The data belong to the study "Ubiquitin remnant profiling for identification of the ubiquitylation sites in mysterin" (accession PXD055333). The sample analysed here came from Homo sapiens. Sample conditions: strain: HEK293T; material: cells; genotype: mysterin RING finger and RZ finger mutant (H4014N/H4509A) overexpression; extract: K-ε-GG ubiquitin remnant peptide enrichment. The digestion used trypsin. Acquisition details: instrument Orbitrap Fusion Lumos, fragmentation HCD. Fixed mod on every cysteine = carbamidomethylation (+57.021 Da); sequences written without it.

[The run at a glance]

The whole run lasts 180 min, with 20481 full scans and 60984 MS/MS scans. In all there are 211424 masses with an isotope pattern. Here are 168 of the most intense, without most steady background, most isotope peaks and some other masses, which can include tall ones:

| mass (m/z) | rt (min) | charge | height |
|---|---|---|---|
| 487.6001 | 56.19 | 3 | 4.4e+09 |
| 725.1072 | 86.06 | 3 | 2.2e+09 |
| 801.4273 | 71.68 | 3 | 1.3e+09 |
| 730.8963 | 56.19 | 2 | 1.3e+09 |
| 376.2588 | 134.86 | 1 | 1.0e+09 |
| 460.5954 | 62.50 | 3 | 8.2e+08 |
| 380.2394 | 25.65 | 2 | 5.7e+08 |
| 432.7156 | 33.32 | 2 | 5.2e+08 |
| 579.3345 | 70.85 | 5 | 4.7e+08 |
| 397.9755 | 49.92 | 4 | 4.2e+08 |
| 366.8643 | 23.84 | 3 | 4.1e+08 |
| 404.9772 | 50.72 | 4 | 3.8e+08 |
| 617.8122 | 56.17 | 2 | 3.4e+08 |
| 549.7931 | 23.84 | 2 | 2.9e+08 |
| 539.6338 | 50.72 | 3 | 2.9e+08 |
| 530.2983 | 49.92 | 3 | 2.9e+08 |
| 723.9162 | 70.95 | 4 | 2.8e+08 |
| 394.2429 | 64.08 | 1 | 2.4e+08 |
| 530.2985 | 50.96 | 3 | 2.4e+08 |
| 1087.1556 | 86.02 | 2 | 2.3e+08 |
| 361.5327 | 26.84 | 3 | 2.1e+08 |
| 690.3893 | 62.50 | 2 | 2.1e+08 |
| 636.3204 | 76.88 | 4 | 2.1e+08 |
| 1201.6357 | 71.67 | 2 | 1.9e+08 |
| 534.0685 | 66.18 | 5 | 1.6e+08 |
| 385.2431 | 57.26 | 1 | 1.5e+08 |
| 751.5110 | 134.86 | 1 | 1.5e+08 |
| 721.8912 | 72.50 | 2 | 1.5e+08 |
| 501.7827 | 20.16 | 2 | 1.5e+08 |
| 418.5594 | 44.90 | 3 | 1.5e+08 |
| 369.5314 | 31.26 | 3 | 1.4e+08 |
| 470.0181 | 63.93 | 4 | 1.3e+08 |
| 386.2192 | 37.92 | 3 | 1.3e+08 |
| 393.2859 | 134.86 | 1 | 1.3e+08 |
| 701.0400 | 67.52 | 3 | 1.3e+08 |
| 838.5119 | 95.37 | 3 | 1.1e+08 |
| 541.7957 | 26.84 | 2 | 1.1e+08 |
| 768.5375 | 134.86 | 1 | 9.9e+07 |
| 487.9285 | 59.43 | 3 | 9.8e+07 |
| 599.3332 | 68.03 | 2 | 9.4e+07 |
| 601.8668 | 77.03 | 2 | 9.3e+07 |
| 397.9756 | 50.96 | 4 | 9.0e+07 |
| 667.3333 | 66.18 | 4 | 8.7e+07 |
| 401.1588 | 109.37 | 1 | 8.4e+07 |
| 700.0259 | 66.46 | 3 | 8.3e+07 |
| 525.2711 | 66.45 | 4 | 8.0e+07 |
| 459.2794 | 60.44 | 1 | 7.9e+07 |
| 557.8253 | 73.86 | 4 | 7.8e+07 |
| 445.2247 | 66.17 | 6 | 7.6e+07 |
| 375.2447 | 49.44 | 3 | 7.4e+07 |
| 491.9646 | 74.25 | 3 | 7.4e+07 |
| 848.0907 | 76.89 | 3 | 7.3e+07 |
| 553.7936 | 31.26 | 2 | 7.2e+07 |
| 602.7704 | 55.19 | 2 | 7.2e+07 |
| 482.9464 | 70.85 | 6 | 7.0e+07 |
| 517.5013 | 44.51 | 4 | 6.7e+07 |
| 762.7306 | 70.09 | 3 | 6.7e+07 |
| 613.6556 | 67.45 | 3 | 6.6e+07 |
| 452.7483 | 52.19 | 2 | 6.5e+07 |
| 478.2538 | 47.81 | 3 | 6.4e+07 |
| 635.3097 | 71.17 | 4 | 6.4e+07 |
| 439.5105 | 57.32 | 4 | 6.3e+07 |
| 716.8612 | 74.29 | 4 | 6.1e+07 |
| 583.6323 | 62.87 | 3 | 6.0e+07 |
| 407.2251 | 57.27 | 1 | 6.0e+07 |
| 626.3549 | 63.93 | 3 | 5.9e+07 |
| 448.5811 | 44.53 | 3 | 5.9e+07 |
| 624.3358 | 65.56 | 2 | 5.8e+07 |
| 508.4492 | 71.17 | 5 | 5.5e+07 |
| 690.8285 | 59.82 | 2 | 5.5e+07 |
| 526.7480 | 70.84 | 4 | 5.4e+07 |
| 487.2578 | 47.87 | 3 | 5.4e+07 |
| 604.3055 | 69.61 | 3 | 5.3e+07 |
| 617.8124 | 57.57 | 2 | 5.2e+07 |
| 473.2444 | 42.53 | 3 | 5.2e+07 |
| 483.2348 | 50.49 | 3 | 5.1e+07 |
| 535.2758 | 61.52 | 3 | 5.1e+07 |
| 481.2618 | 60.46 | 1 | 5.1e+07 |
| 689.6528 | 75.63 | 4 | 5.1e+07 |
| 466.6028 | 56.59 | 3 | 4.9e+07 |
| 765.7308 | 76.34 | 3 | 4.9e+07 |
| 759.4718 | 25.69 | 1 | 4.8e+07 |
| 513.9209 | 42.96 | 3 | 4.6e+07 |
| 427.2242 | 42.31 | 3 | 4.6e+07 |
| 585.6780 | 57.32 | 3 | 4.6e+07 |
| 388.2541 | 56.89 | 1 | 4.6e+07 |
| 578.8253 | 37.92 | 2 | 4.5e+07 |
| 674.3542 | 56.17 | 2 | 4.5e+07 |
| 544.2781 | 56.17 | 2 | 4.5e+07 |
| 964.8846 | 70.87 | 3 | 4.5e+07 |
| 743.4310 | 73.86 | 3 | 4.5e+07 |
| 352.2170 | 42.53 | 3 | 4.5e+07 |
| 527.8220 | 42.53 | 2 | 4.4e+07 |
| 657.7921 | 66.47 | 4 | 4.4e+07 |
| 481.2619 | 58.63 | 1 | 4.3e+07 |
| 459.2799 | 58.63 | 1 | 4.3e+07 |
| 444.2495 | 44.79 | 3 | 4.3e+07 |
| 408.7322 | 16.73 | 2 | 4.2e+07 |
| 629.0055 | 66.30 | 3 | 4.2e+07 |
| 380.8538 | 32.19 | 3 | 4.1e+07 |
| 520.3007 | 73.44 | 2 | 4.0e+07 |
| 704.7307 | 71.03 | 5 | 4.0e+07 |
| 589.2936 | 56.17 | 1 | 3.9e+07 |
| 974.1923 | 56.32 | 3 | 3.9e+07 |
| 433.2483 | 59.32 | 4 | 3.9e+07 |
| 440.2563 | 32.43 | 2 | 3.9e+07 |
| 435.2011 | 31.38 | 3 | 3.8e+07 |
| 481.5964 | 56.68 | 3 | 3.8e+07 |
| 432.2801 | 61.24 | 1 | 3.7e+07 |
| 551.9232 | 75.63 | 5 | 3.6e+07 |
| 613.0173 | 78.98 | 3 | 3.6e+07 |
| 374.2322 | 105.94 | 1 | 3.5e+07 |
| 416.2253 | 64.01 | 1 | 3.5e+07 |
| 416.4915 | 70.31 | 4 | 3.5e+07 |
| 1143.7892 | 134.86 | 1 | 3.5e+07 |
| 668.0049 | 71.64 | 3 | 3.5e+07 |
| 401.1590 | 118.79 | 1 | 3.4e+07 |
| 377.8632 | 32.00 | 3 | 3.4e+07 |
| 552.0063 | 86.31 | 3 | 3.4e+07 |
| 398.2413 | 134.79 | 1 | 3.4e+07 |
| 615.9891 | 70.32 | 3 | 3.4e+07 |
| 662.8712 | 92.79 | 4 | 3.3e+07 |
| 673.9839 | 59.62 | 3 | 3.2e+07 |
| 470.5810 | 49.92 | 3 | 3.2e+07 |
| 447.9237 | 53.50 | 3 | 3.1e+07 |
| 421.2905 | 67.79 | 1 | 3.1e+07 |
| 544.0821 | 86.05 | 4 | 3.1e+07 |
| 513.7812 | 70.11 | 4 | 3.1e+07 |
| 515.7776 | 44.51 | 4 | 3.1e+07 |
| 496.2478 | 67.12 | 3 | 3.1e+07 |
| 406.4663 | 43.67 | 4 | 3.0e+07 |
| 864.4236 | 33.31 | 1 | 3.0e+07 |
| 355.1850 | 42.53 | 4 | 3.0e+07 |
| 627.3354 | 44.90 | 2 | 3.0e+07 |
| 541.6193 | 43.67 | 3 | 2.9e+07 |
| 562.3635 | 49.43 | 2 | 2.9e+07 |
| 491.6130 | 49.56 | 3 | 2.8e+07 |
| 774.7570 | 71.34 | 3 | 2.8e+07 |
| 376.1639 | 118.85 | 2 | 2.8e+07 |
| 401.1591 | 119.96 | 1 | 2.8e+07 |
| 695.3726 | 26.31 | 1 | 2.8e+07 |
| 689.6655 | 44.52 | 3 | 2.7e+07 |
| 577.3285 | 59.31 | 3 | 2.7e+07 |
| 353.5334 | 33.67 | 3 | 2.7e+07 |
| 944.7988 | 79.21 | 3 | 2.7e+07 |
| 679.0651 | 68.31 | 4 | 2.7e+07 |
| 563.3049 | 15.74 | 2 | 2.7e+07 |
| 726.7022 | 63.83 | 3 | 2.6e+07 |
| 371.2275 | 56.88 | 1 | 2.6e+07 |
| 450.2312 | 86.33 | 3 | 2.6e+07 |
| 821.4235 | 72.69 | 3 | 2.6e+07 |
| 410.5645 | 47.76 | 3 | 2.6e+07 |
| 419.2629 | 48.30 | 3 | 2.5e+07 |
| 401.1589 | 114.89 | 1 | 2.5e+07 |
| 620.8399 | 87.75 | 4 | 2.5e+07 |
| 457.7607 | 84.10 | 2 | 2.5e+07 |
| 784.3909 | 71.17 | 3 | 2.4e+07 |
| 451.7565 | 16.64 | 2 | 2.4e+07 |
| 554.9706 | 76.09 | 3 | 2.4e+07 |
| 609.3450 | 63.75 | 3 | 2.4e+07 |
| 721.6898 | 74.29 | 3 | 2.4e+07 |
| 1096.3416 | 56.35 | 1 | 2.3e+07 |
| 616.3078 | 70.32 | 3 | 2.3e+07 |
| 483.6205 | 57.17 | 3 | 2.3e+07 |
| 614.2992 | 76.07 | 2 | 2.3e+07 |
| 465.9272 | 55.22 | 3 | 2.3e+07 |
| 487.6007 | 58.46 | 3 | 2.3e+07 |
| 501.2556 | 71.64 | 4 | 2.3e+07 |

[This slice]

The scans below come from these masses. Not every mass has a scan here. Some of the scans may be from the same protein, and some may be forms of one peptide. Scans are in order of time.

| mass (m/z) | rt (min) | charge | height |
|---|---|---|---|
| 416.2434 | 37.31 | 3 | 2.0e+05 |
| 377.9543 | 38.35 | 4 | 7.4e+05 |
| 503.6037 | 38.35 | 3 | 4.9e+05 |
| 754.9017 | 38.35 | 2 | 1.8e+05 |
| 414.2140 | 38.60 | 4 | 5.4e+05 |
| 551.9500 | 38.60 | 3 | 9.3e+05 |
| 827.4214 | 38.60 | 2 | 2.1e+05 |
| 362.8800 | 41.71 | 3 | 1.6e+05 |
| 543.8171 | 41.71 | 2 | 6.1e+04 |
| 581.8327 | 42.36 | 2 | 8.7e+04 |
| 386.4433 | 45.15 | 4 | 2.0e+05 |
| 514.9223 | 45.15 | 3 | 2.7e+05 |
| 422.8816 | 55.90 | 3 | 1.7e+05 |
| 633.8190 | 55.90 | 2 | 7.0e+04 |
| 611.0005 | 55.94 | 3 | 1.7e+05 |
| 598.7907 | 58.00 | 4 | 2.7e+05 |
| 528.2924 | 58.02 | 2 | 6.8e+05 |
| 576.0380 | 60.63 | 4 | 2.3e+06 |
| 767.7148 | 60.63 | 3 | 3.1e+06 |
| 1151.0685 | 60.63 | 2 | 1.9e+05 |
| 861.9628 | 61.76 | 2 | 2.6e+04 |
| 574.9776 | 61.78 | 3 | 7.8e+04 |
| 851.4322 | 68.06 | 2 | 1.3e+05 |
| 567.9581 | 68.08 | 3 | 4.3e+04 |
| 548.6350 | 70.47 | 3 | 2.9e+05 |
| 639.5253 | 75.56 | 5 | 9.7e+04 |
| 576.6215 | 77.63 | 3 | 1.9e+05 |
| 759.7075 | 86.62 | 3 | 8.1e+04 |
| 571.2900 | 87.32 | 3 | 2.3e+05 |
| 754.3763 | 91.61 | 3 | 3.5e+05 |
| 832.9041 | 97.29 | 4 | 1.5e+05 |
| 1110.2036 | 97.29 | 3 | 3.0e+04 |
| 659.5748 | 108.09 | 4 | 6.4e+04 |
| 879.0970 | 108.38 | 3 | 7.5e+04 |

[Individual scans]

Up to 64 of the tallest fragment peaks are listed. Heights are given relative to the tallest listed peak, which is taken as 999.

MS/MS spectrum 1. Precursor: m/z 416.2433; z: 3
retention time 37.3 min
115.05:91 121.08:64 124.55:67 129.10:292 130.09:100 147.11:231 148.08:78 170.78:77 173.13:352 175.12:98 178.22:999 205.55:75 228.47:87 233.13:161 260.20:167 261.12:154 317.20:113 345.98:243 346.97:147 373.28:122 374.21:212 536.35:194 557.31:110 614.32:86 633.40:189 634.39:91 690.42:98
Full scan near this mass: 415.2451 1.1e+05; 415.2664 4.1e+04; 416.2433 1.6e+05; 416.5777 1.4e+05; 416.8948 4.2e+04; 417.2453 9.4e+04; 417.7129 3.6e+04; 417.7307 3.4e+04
Ion assignments: 147.11 [y1], 260.20 [y2], 373.28 [y3], 536.35 [y4], 633.40 [y5], 317.20 [y5++], 614.32 [b4], 129.10 [y1-H2O], 130.09 [y1-NH3], 374.21 [internal-PYL]
Call: KK[GG]QDPYLLK
Estimated confidence: about even
Next best: K[GG]KQDPYLLK - about even

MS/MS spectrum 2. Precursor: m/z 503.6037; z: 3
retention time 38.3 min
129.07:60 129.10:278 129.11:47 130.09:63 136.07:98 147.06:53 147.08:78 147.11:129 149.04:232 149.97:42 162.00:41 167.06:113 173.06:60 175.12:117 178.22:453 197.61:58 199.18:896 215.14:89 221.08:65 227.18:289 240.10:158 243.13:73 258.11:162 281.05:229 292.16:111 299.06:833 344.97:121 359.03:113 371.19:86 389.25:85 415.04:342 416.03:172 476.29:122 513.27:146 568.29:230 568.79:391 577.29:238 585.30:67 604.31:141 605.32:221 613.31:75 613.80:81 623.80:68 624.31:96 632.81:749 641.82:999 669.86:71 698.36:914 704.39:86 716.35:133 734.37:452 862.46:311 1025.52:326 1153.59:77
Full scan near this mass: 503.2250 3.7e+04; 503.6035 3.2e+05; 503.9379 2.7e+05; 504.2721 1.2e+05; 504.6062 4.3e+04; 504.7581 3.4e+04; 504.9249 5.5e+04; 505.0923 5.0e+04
Ion assignments: 147.11 [y1], 389.25 [y2], 476.29 [y3], 605.32 [y4], 734.37 [y5], 862.46 [y6], 1025.52 [y7], 513.27 [y7++], 1153.59 [y8], 577.29 [y8++], 641.82 [y9++], 698.36 [y10++], 227.18 [b2], 129.10 [y1-H2O], 130.09 [y1-NH3], 716.35 [y5-H2O], 568.29 [y8-H2O++], 568.79 [y8-NH3++], 632.81 [y9-H2O++], 199.18 [a2], 215.14 [internal-LE-CO], 240.10 [internal-EQ-H2O], 243.13 [internal-LE], 258.11 [internal-EQ], 292.16 [internal-YK], 371.19 [internal-LEQ], 136.07 [immonium Y]
Call: LLEQYKEESK[GG]K
Estimated confidence: almost certain

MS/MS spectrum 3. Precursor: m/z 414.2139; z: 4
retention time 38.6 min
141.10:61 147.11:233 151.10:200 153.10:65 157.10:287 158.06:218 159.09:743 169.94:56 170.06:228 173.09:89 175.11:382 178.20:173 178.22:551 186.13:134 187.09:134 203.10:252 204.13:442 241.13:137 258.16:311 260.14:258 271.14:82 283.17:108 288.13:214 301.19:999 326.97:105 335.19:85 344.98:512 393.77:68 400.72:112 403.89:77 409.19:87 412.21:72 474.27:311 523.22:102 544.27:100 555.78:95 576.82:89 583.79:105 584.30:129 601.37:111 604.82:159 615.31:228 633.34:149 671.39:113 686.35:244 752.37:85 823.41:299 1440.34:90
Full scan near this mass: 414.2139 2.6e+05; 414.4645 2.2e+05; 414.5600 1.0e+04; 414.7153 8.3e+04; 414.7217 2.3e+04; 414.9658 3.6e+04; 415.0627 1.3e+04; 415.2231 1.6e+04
Ion assignments: 147.11 [y1], 204.13 [y2], 301.19 [y3], 151.10 [y3++], 544.27 [y5], 615.31 [y6], 686.35 [y7], 823.41 [y8], 412.21 [y8++], 583.79 [y10++], 633.34 [y11++], 203.10 [b2], 555.78 [b9++], 186.13 [y2-H2O], 283.17 [y3-H2O], 175.11 [a2], 260.14 [internal-TW-CO], 288.13 [internal-TW], 159.09 [immonium W], 584.30 [y10++ isotope]
Call: TTWVTK[GG]HAAENPGK
Estimated confidence: almost certain

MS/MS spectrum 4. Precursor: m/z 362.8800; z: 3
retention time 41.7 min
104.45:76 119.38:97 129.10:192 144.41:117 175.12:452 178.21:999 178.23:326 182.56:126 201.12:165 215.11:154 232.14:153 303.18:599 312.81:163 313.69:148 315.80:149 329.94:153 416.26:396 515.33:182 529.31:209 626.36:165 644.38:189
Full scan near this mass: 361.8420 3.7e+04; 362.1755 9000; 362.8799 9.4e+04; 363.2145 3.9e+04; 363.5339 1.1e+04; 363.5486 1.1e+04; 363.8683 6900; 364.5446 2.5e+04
Ion assignments: 175.12 [y1], 232.14 [y2], 303.18 [y3], 416.26 [y4], 515.33 [y5], 644.38 [y6], 201.12 [b2], 215.11 [y2-NH3], 626.36 [y6-H2O], 313.69 [y6-H2O++]
Call: ISK[GG]EVLAGR
Estimated confidence: almost certain

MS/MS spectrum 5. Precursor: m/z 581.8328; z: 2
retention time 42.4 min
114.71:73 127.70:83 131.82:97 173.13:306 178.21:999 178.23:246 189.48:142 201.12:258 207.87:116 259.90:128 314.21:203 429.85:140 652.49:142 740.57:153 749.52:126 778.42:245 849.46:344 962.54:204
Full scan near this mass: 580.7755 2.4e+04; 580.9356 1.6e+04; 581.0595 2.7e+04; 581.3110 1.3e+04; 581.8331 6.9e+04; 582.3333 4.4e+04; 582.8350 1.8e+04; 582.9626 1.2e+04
Ion assignments: 778.42 [y6], 849.46 [y7], 962.54 [y8], 201.12 [b2], 314.21 [b3], 173.13 [a2]
Call: TVIAFRAQEK
Estimated confidence: more likely than not

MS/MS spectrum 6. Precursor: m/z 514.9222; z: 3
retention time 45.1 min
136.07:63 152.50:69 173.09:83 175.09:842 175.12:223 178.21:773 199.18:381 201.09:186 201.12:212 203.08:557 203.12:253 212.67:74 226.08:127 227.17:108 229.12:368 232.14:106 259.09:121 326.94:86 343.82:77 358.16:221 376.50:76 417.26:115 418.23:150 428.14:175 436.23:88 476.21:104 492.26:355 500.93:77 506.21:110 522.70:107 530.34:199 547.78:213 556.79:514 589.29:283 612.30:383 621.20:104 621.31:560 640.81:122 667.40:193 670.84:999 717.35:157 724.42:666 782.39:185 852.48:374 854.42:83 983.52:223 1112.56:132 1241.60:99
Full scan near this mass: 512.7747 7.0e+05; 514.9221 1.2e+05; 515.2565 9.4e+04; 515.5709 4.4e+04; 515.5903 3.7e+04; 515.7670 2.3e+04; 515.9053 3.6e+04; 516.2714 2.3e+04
Ion assignments: 175.12 [y1], 417.26 [y2], 530.34 [y3], 667.40 [y4], 724.42 [y5], 852.48 [y6], 983.52 [y7], 492.26 [y7++], 1112.56 [y8], 556.79 [y8++], 1241.60 [y9], 621.31 [y9++], 670.84 [y10++], 203.08 [b2], 418.23 [y6-NH3++], 547.78 [y8-H2O++], 612.30 [y9-H2O++], 175.09 [a2], 201.12 [internal-VE-CO], 229.12 [internal-VE], 259.09 [internal-EE], 358.16 [internal-VEE], 436.23 [internal-QGHL]
Call: AMVEEMQGHLK[GG]R
Estimated confidence: almost certain

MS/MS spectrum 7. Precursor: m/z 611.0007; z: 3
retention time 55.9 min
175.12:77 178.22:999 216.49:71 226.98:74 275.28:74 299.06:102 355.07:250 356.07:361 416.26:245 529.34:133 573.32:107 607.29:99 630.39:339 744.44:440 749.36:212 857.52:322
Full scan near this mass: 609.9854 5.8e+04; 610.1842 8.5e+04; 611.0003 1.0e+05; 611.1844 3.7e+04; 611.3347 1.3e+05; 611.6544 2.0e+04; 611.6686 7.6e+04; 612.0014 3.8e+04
Ion assignments: 175.12 [y1], 416.26 [y3], 529.34 [y4], 630.39 [y5], 744.44 [y6], 857.52 [y7]
Call: KQMADTGK[GG]LNTLLQR
Estimated confidence: more likely than not
Next best: K[GG]QMADTGKLNTLLQR - less likely

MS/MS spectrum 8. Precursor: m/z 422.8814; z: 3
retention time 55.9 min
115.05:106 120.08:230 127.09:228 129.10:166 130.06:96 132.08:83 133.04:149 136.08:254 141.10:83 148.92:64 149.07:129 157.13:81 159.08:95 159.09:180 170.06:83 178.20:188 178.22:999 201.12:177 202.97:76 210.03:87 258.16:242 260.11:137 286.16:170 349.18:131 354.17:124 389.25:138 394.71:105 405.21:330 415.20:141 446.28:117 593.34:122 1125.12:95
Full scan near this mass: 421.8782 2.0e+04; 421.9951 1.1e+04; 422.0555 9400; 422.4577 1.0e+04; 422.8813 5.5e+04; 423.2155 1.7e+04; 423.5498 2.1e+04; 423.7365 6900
Ion assignments: 389.25 [y2], 446.28 [y3], 593.34 [y4], 286.16 [b2], 415.20 [b3], 129.10 [y1-H2O], 258.16 [a2], 120.08 [immonium F], 133.04 [immonium C(cam)], 159.09 [immonium W]
Call: VWEVCFGK[GG]K
Estimated confidence: highly likely

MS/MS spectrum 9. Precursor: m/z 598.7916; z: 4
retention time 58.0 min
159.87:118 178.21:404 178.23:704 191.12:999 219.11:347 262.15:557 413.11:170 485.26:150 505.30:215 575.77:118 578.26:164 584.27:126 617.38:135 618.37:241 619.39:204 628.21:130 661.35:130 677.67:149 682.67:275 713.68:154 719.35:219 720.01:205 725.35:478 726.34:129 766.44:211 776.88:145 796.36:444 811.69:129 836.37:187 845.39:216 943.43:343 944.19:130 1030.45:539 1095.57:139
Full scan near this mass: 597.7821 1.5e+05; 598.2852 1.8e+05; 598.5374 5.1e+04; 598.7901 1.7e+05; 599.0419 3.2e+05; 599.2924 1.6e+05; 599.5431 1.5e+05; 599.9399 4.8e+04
Ion assignments: 262.15 [y2], 578.26 [y5], 796.36 [y7], 943.43 [y8], 1030.45 [y9], 584.27 [y10++], 845.39 [y16++], 725.35 [y19+++], 219.11 [b2], 836.37 [y16-H2O++], 191.12 [a2]
Call: AFELK[GG]GHSAAVHSFAFSNDSR
Estimated confidence: highly likely

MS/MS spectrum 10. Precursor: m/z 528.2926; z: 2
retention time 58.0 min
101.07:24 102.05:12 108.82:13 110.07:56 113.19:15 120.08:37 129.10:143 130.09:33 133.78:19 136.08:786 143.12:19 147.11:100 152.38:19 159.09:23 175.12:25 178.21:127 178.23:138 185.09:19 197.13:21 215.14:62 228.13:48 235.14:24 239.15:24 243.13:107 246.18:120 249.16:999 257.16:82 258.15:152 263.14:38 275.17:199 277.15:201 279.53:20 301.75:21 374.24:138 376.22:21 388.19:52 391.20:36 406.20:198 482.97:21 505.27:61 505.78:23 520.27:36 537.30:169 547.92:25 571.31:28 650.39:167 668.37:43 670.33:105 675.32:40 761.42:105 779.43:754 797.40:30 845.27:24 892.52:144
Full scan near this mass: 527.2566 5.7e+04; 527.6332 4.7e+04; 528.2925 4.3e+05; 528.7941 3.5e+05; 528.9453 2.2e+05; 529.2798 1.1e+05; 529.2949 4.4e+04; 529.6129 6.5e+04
Ion assignments: 147.11 [y1], 275.17 [y2], 374.24 [y3], 537.30 [y4], 650.39 [y5], 779.43 [y6], 892.52 [y7], 277.15 [b2], 406.20 [b3], 129.10 [y1-H2O], 130.09 [y1-NH3], 257.16 [y2-H2O], 258.15 [y2-NH3], 520.27 [y4-NH3], 761.42 [y6-H2O], 388.19 [b3-H2O], 249.16 [a2], 215.14 [internal-IE-CO], 228.13 [internal-VQ], 235.14 [internal-YV-CO], 243.13 [internal-IE], 263.14 [internal-YV], 376.22 [internal-IYV], 391.20 [internal-YVQ], 505.27 [internal-EIYV], 101.07 [immonium Q], 102.05 [immonium E], 136.08 [immonium Y]
Call: YIEIYVQK
Estimated confidence: almost certain

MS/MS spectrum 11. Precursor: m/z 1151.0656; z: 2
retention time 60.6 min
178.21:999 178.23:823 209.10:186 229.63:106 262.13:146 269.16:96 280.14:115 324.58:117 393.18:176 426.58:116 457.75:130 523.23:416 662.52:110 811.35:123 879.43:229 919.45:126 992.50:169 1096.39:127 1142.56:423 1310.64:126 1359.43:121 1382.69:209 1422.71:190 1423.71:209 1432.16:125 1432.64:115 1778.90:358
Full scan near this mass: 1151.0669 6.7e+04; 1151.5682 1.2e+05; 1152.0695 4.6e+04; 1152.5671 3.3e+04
Ion assignments: 393.18 [y3], 879.43 [y8], 992.50 [y9], 1382.69 [y12], 1778.90 [y15], 209.10 [b2], 280.14 [b3], 523.23 [b5], 1422.71 [b12], 1142.56 [prec-NH3++], 1423.71 [b12 isotope]
Call: HAAENPGK[GG]YNILGTNTIMDK
Estimated confidence: highly likely

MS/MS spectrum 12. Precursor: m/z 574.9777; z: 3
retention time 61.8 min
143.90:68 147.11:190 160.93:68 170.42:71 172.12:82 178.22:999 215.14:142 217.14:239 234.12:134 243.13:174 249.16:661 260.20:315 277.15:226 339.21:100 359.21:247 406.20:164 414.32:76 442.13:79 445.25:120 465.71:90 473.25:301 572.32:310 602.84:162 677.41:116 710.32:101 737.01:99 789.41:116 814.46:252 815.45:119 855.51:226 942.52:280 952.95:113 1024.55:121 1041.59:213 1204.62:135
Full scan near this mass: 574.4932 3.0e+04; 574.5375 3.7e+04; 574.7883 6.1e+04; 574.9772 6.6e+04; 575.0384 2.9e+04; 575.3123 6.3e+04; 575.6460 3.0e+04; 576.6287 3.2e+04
Compared with scan 10, this peptide measures about 667.34 Da heavier. The peaks in common include that scan's b2 and b3. Shifted by that mass: that scan's y1 to 814.46 (y6 here), y2 to 942.52 (y7 here), y3 to 1041.59 (y8 here).
Ion assignments: 359.21 [y3], 473.25 [y4], 572.32 [y5], 814.46 [y6], 942.52 [y7], 1041.59 [y8], 277.15 [b2], 406.20 [b3], 1024.55 [y8-NH3], 249.16 [a2], 215.14 [internal-IE-CO], 243.13 [internal-IE]
Call: YIEIYVQK[GG]VNPSR
Estimated confidence: almost certain

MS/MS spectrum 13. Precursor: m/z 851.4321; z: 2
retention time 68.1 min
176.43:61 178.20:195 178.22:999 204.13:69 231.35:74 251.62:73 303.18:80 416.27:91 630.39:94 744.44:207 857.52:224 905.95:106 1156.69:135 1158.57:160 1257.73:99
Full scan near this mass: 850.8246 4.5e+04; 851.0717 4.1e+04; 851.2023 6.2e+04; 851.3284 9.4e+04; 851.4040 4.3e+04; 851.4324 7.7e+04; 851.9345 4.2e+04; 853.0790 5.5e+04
Ion assignments: 303.18 [y2], 416.27 [y3], 630.39 [y5], 744.44 [y6], 857.52 [y7], 1156.69 [y9], 1257.73 [y10]
Call: [Gln->pyro-Glu]-QM[Oxidation]ADTGK[GG]LNTLLQR
Estimated confidence: almost certain

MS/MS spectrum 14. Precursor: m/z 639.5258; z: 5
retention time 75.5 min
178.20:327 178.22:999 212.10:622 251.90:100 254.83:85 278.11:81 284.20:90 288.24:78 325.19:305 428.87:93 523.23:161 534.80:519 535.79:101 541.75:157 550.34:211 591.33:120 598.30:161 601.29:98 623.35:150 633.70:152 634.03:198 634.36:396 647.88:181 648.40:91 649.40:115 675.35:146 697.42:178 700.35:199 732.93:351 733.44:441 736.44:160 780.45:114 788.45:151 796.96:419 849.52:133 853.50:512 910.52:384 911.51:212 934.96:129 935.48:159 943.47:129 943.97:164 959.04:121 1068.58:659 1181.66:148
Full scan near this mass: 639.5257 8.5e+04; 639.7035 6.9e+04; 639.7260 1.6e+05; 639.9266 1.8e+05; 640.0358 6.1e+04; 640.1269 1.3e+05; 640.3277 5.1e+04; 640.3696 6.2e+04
Ion assignments: 550.34 [y5], 649.40 [y6], 780.45 [y7], 700.35 [y11++], 943.47 [y16++], 523.23 [b5], 541.75 [b10++], 598.30 [b11++], 934.96 [y16-NH3++], 943.97 [y16++ isotope]
Call: HAAENPGKYNILGTNTIMDK[GG]MMVAGFKK
Estimated confidence: highly likely

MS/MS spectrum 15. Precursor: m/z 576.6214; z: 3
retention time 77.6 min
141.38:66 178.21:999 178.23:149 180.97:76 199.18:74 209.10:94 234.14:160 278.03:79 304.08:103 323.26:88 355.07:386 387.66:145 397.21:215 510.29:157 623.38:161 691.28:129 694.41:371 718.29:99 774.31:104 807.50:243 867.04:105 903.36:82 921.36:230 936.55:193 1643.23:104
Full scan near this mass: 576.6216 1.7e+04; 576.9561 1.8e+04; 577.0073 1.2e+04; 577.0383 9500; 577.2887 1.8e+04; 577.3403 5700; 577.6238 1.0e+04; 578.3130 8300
Ion assignments: 234.14 [y2], 397.21 [y3], 510.29 [y4], 623.38 [y5], 694.41 [y6], 807.50 [y7], 936.55 [y8], 209.10 [b2], 691.28 [b6], 921.36 [b8], 774.31 [b7-H2O], 387.66 [b7-H2O++], 903.36 [b8-H2O]
Call: AHM[Oxidation]GMFTELAILYSK
Estimated confidence: about even
Next best: AHMGM[Oxidation]FTELAILYSK - about even

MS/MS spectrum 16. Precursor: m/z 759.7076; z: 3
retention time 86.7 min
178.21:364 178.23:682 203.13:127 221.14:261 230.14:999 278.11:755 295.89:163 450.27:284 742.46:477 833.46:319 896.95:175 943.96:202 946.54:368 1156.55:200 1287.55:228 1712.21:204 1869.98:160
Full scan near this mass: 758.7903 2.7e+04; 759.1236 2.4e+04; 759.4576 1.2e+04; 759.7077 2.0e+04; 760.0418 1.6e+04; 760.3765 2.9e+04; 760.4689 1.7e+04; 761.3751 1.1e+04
Ion assignments: 1156.55 [y9], 943.96 [y16++], 278.11 [b2]
Call: YNILGTNTIMDKM[Oxidation]MVAGFK[GG]
Estimated confidence: less likely
Next best: YNILGTNTIMDK[GG]MM[Oxidation]VAGFK - less likely; YNILGTNTIMDK[GG]M[Oxidation]MVAGFK - less likely

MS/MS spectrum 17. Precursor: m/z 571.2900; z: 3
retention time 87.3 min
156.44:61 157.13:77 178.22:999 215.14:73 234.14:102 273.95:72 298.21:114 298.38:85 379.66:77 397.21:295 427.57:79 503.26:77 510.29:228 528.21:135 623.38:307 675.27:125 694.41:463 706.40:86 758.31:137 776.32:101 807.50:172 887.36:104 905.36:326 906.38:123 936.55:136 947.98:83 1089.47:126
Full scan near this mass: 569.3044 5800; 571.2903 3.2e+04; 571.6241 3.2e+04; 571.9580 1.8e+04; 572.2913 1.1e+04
Ion assignments: 234.14 [y2], 397.21 [y3], 510.29 [y4], 623.38 [y5], 694.41 [y6], 807.50 [y7], 528.21 [b5], 675.27 [b6], 776.32 [b7], 905.36 [b8], 758.31 [b7-H2O], 379.66 [b7-H2O++], 298.21 [internal-LAI]
Call: AHMGMFTELAILYSK
Estimated confidence: almost certain

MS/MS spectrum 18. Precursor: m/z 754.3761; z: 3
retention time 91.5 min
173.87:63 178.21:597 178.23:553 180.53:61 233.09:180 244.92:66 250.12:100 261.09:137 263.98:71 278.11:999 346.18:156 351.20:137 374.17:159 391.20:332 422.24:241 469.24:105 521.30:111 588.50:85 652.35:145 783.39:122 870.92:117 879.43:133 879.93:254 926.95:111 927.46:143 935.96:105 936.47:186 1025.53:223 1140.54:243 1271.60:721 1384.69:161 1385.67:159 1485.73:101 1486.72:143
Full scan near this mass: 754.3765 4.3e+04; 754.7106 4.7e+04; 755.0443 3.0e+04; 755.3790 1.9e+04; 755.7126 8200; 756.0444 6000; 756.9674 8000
Ion assignments: 351.20 [y3], 422.24 [y4], 521.30 [y5], 652.35 [y6], 783.39 [y7], 1025.53 [y8], 1140.54 [y9], 1271.60 [y10], 1384.69 [y11], 1485.73 [y12], 879.43 [y15++], 935.96 [y16++], 278.11 [b2], 391.20 [b3], 870.92 [b14++], 926.95 [y16-H2O++], 927.46 [y16-NH3++], 261.09 [b2-NH3], 374.17 [b3-NH3], 250.12 [a2], 879.93 [y15++ isotope], 1486.72 [y12 isotope]
Call: YNILGTNTIMDK[GG]MMVAGFK
Estimated confidence: almost certain

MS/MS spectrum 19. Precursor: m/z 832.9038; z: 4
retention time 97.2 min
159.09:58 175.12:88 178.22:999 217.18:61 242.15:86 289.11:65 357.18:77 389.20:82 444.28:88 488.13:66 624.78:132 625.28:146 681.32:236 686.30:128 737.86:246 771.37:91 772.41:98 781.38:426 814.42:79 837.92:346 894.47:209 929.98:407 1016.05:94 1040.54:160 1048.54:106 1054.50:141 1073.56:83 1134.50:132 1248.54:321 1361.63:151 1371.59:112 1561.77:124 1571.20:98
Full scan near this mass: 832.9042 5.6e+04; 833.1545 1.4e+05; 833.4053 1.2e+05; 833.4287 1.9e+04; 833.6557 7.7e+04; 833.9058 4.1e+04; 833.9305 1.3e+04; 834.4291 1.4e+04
Ion assignments: 175.12 [y1], 772.41 [y6], 1134.50 [y9], 1248.54 [y10], 624.78 [y10++], 1361.63 [y11], 681.32 [y11++], 737.86 [y12++], 1561.77 [y13], 781.38 [y13++], 837.92 [y14++], 894.47 [y15++], 929.98 [y16++], 242.15 [b3], 357.18 [b4], 1371.59 [b13], 686.30 [b13++], 625.28 [y10++ isotope]
Call: GLADKQGPEECDAVALLSLINSCDHFVVDR
Estimated confidence: highly likely

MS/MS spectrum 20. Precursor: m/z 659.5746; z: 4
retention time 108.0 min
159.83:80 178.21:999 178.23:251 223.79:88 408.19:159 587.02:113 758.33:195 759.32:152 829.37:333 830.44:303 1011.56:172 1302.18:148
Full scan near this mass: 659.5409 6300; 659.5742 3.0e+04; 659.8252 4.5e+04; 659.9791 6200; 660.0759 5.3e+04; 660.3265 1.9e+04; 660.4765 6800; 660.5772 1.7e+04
Ion assignments: 1011.56 [y8], 830.44 [y13++], 758.33 [b6], 829.37 [b7], 408.19 [internal-PYF]
Call: HNIMDFAM[Oxidation]PYFIQVMKEYLTK
Estimated confidence: about even

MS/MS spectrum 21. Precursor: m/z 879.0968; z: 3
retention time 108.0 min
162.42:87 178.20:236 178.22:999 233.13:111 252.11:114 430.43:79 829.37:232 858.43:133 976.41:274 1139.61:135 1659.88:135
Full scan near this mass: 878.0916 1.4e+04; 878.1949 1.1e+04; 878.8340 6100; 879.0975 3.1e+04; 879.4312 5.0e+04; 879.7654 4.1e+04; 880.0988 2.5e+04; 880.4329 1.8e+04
Ion assignments: 1139.61 [y9], 1659.88 [y13], 252.11 [b2], 829.37 [b7], 976.41 [b8]
Call: HNIMDFAM[Oxidation]PYFIQVMKEYLTK
Estimated confidence: about even

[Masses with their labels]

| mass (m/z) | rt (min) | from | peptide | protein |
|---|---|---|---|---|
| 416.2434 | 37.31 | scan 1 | KK[GG]QDPYLLK (site uncertain) | TBL2 |
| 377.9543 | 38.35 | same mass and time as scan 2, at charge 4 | LLEQYKEESK[GG]K | HNRNPU |
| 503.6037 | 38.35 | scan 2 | LLEQYKEESK[GG]K | HNRNPU |
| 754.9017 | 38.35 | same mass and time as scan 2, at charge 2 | LLEQYKEESK[GG]K | HNRNPU |
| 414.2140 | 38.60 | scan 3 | TTWVTK[GG]HAAENPGK | HNRNPU |
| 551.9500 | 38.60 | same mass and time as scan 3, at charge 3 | TTWVTK[GG]HAAENPGK | HNRNPU |
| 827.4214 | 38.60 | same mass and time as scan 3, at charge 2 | TTWVTK[GG]HAAENPGK | HNRNPU |
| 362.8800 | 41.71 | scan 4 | ISK[GG]EVLAGR | HNRNPU |
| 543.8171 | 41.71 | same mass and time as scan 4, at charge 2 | ISK[GG]EVLAGR | HNRNPU |
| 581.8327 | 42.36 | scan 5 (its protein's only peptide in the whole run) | TVIAFRAQEK (uncertain) | ABCB5, if the peptide is right (rests on one peptide) |
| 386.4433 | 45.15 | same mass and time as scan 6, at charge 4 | AMVEEMQGHLK[GG]R | TBL2 |
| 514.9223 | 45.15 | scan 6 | AMVEEMQGHLK[GG]R | TBL2 |
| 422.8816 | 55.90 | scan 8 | VWEVCFGK[GG]K | TBL2 |
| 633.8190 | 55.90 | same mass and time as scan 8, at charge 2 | VWEVCFGK[GG]K | TBL2 |
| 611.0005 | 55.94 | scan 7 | KQMADTGK[GG]LNTLLQR (site uncertain) | HNRNPU |
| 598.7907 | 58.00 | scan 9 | AFELK[GG]GHSAAVHSFAFSNDSR | TBL2 |
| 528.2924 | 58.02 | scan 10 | YIEIYVQK | CLTC (or a close relative) |
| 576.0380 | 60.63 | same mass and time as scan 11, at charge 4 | HAAENPGK[GG]YNILGTNTIMDK | HNRNPU |
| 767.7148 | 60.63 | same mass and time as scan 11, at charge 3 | HAAENPGK[GG]YNILGTNTIMDK | HNRNPU |
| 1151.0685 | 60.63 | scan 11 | HAAENPGK[GG]YNILGTNTIMDK | HNRNPU |
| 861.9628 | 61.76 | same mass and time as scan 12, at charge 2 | YIEIYVQK[GG]VNPSR | CLTC (or a close relative) |
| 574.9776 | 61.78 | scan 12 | YIEIYVQK[GG]VNPSR | CLTC (or a close relative) |
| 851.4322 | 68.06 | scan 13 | [Gln->pyro-Glu]-QM[Oxidation]ADTGK[GG]LNTLLQR | HNRNPU |
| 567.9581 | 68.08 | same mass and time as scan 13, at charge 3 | [Gln->pyro-Glu]-QM[Oxidation]ADTGK[GG]LNTLLQR | HNRNPU |
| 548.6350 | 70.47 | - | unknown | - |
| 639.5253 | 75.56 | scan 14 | HAAENPGKYNILGTNTIMDK[GG]MMVAGFKK | HNRNPU |
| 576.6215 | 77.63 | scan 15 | AHM[Oxidation]GMFTELAILYSK (site uncertain) | CLTC (or a close relative) |
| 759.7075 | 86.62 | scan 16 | YNILGTNTIMDKM[Oxidation]MVAGFK[GG] (only a guess) | HNRNPU, if the peptide is right |
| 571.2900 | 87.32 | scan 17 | AHMGMFTELAILYSK | CLTC (or a close relative) |
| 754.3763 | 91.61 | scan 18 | YNILGTNTIMDK[GG]MMVAGFK | HNRNPU |
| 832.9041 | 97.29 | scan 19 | GLADKQGPEECDAVALLSLINSCDHFVVDR | CXorf38 |
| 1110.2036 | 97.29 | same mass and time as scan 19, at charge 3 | GLADKQGPEECDAVALLSLINSCDHFVVDR | CXorf38 |
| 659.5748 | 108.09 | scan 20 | HNIMDFAM[Oxidation]PYFIQVMKEYLTK (uncertain) | CLTC, if the peptide is right |
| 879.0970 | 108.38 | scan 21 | HNIMDFAM[Oxidation]PYFIQVMKEYLTK (uncertain) | CLTC, if the peptide is right |

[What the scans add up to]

- Scans 1, 6, 8 and 9: 4 peptides of Transducin beta-like protein 2 (TBL2, Q9Y4P3). These scans cover residues 255-263, 272-292, 314-322 and 407-418 of its 447 residues.
- Scans 2, 3, 4, 7, 11, 13, 14 and 18: 8 peptides of Heterogeneous nuclear ribonucleoprotein U (HNRNPU, Q00839). These scans cover residues 434-442, 511-558 and 665-675 of its 825 residues. Scan 16 may belong here too.
- Scans 10, 12, 15 and 17: 3 peptides of Clathrin heavy chain 1 (CLTC, Q00610). These scans cover residues 799-811 and 1312-1326 of its 1675 residues. Each could also come from a close relative. Scans 20 and 21 may belong here too.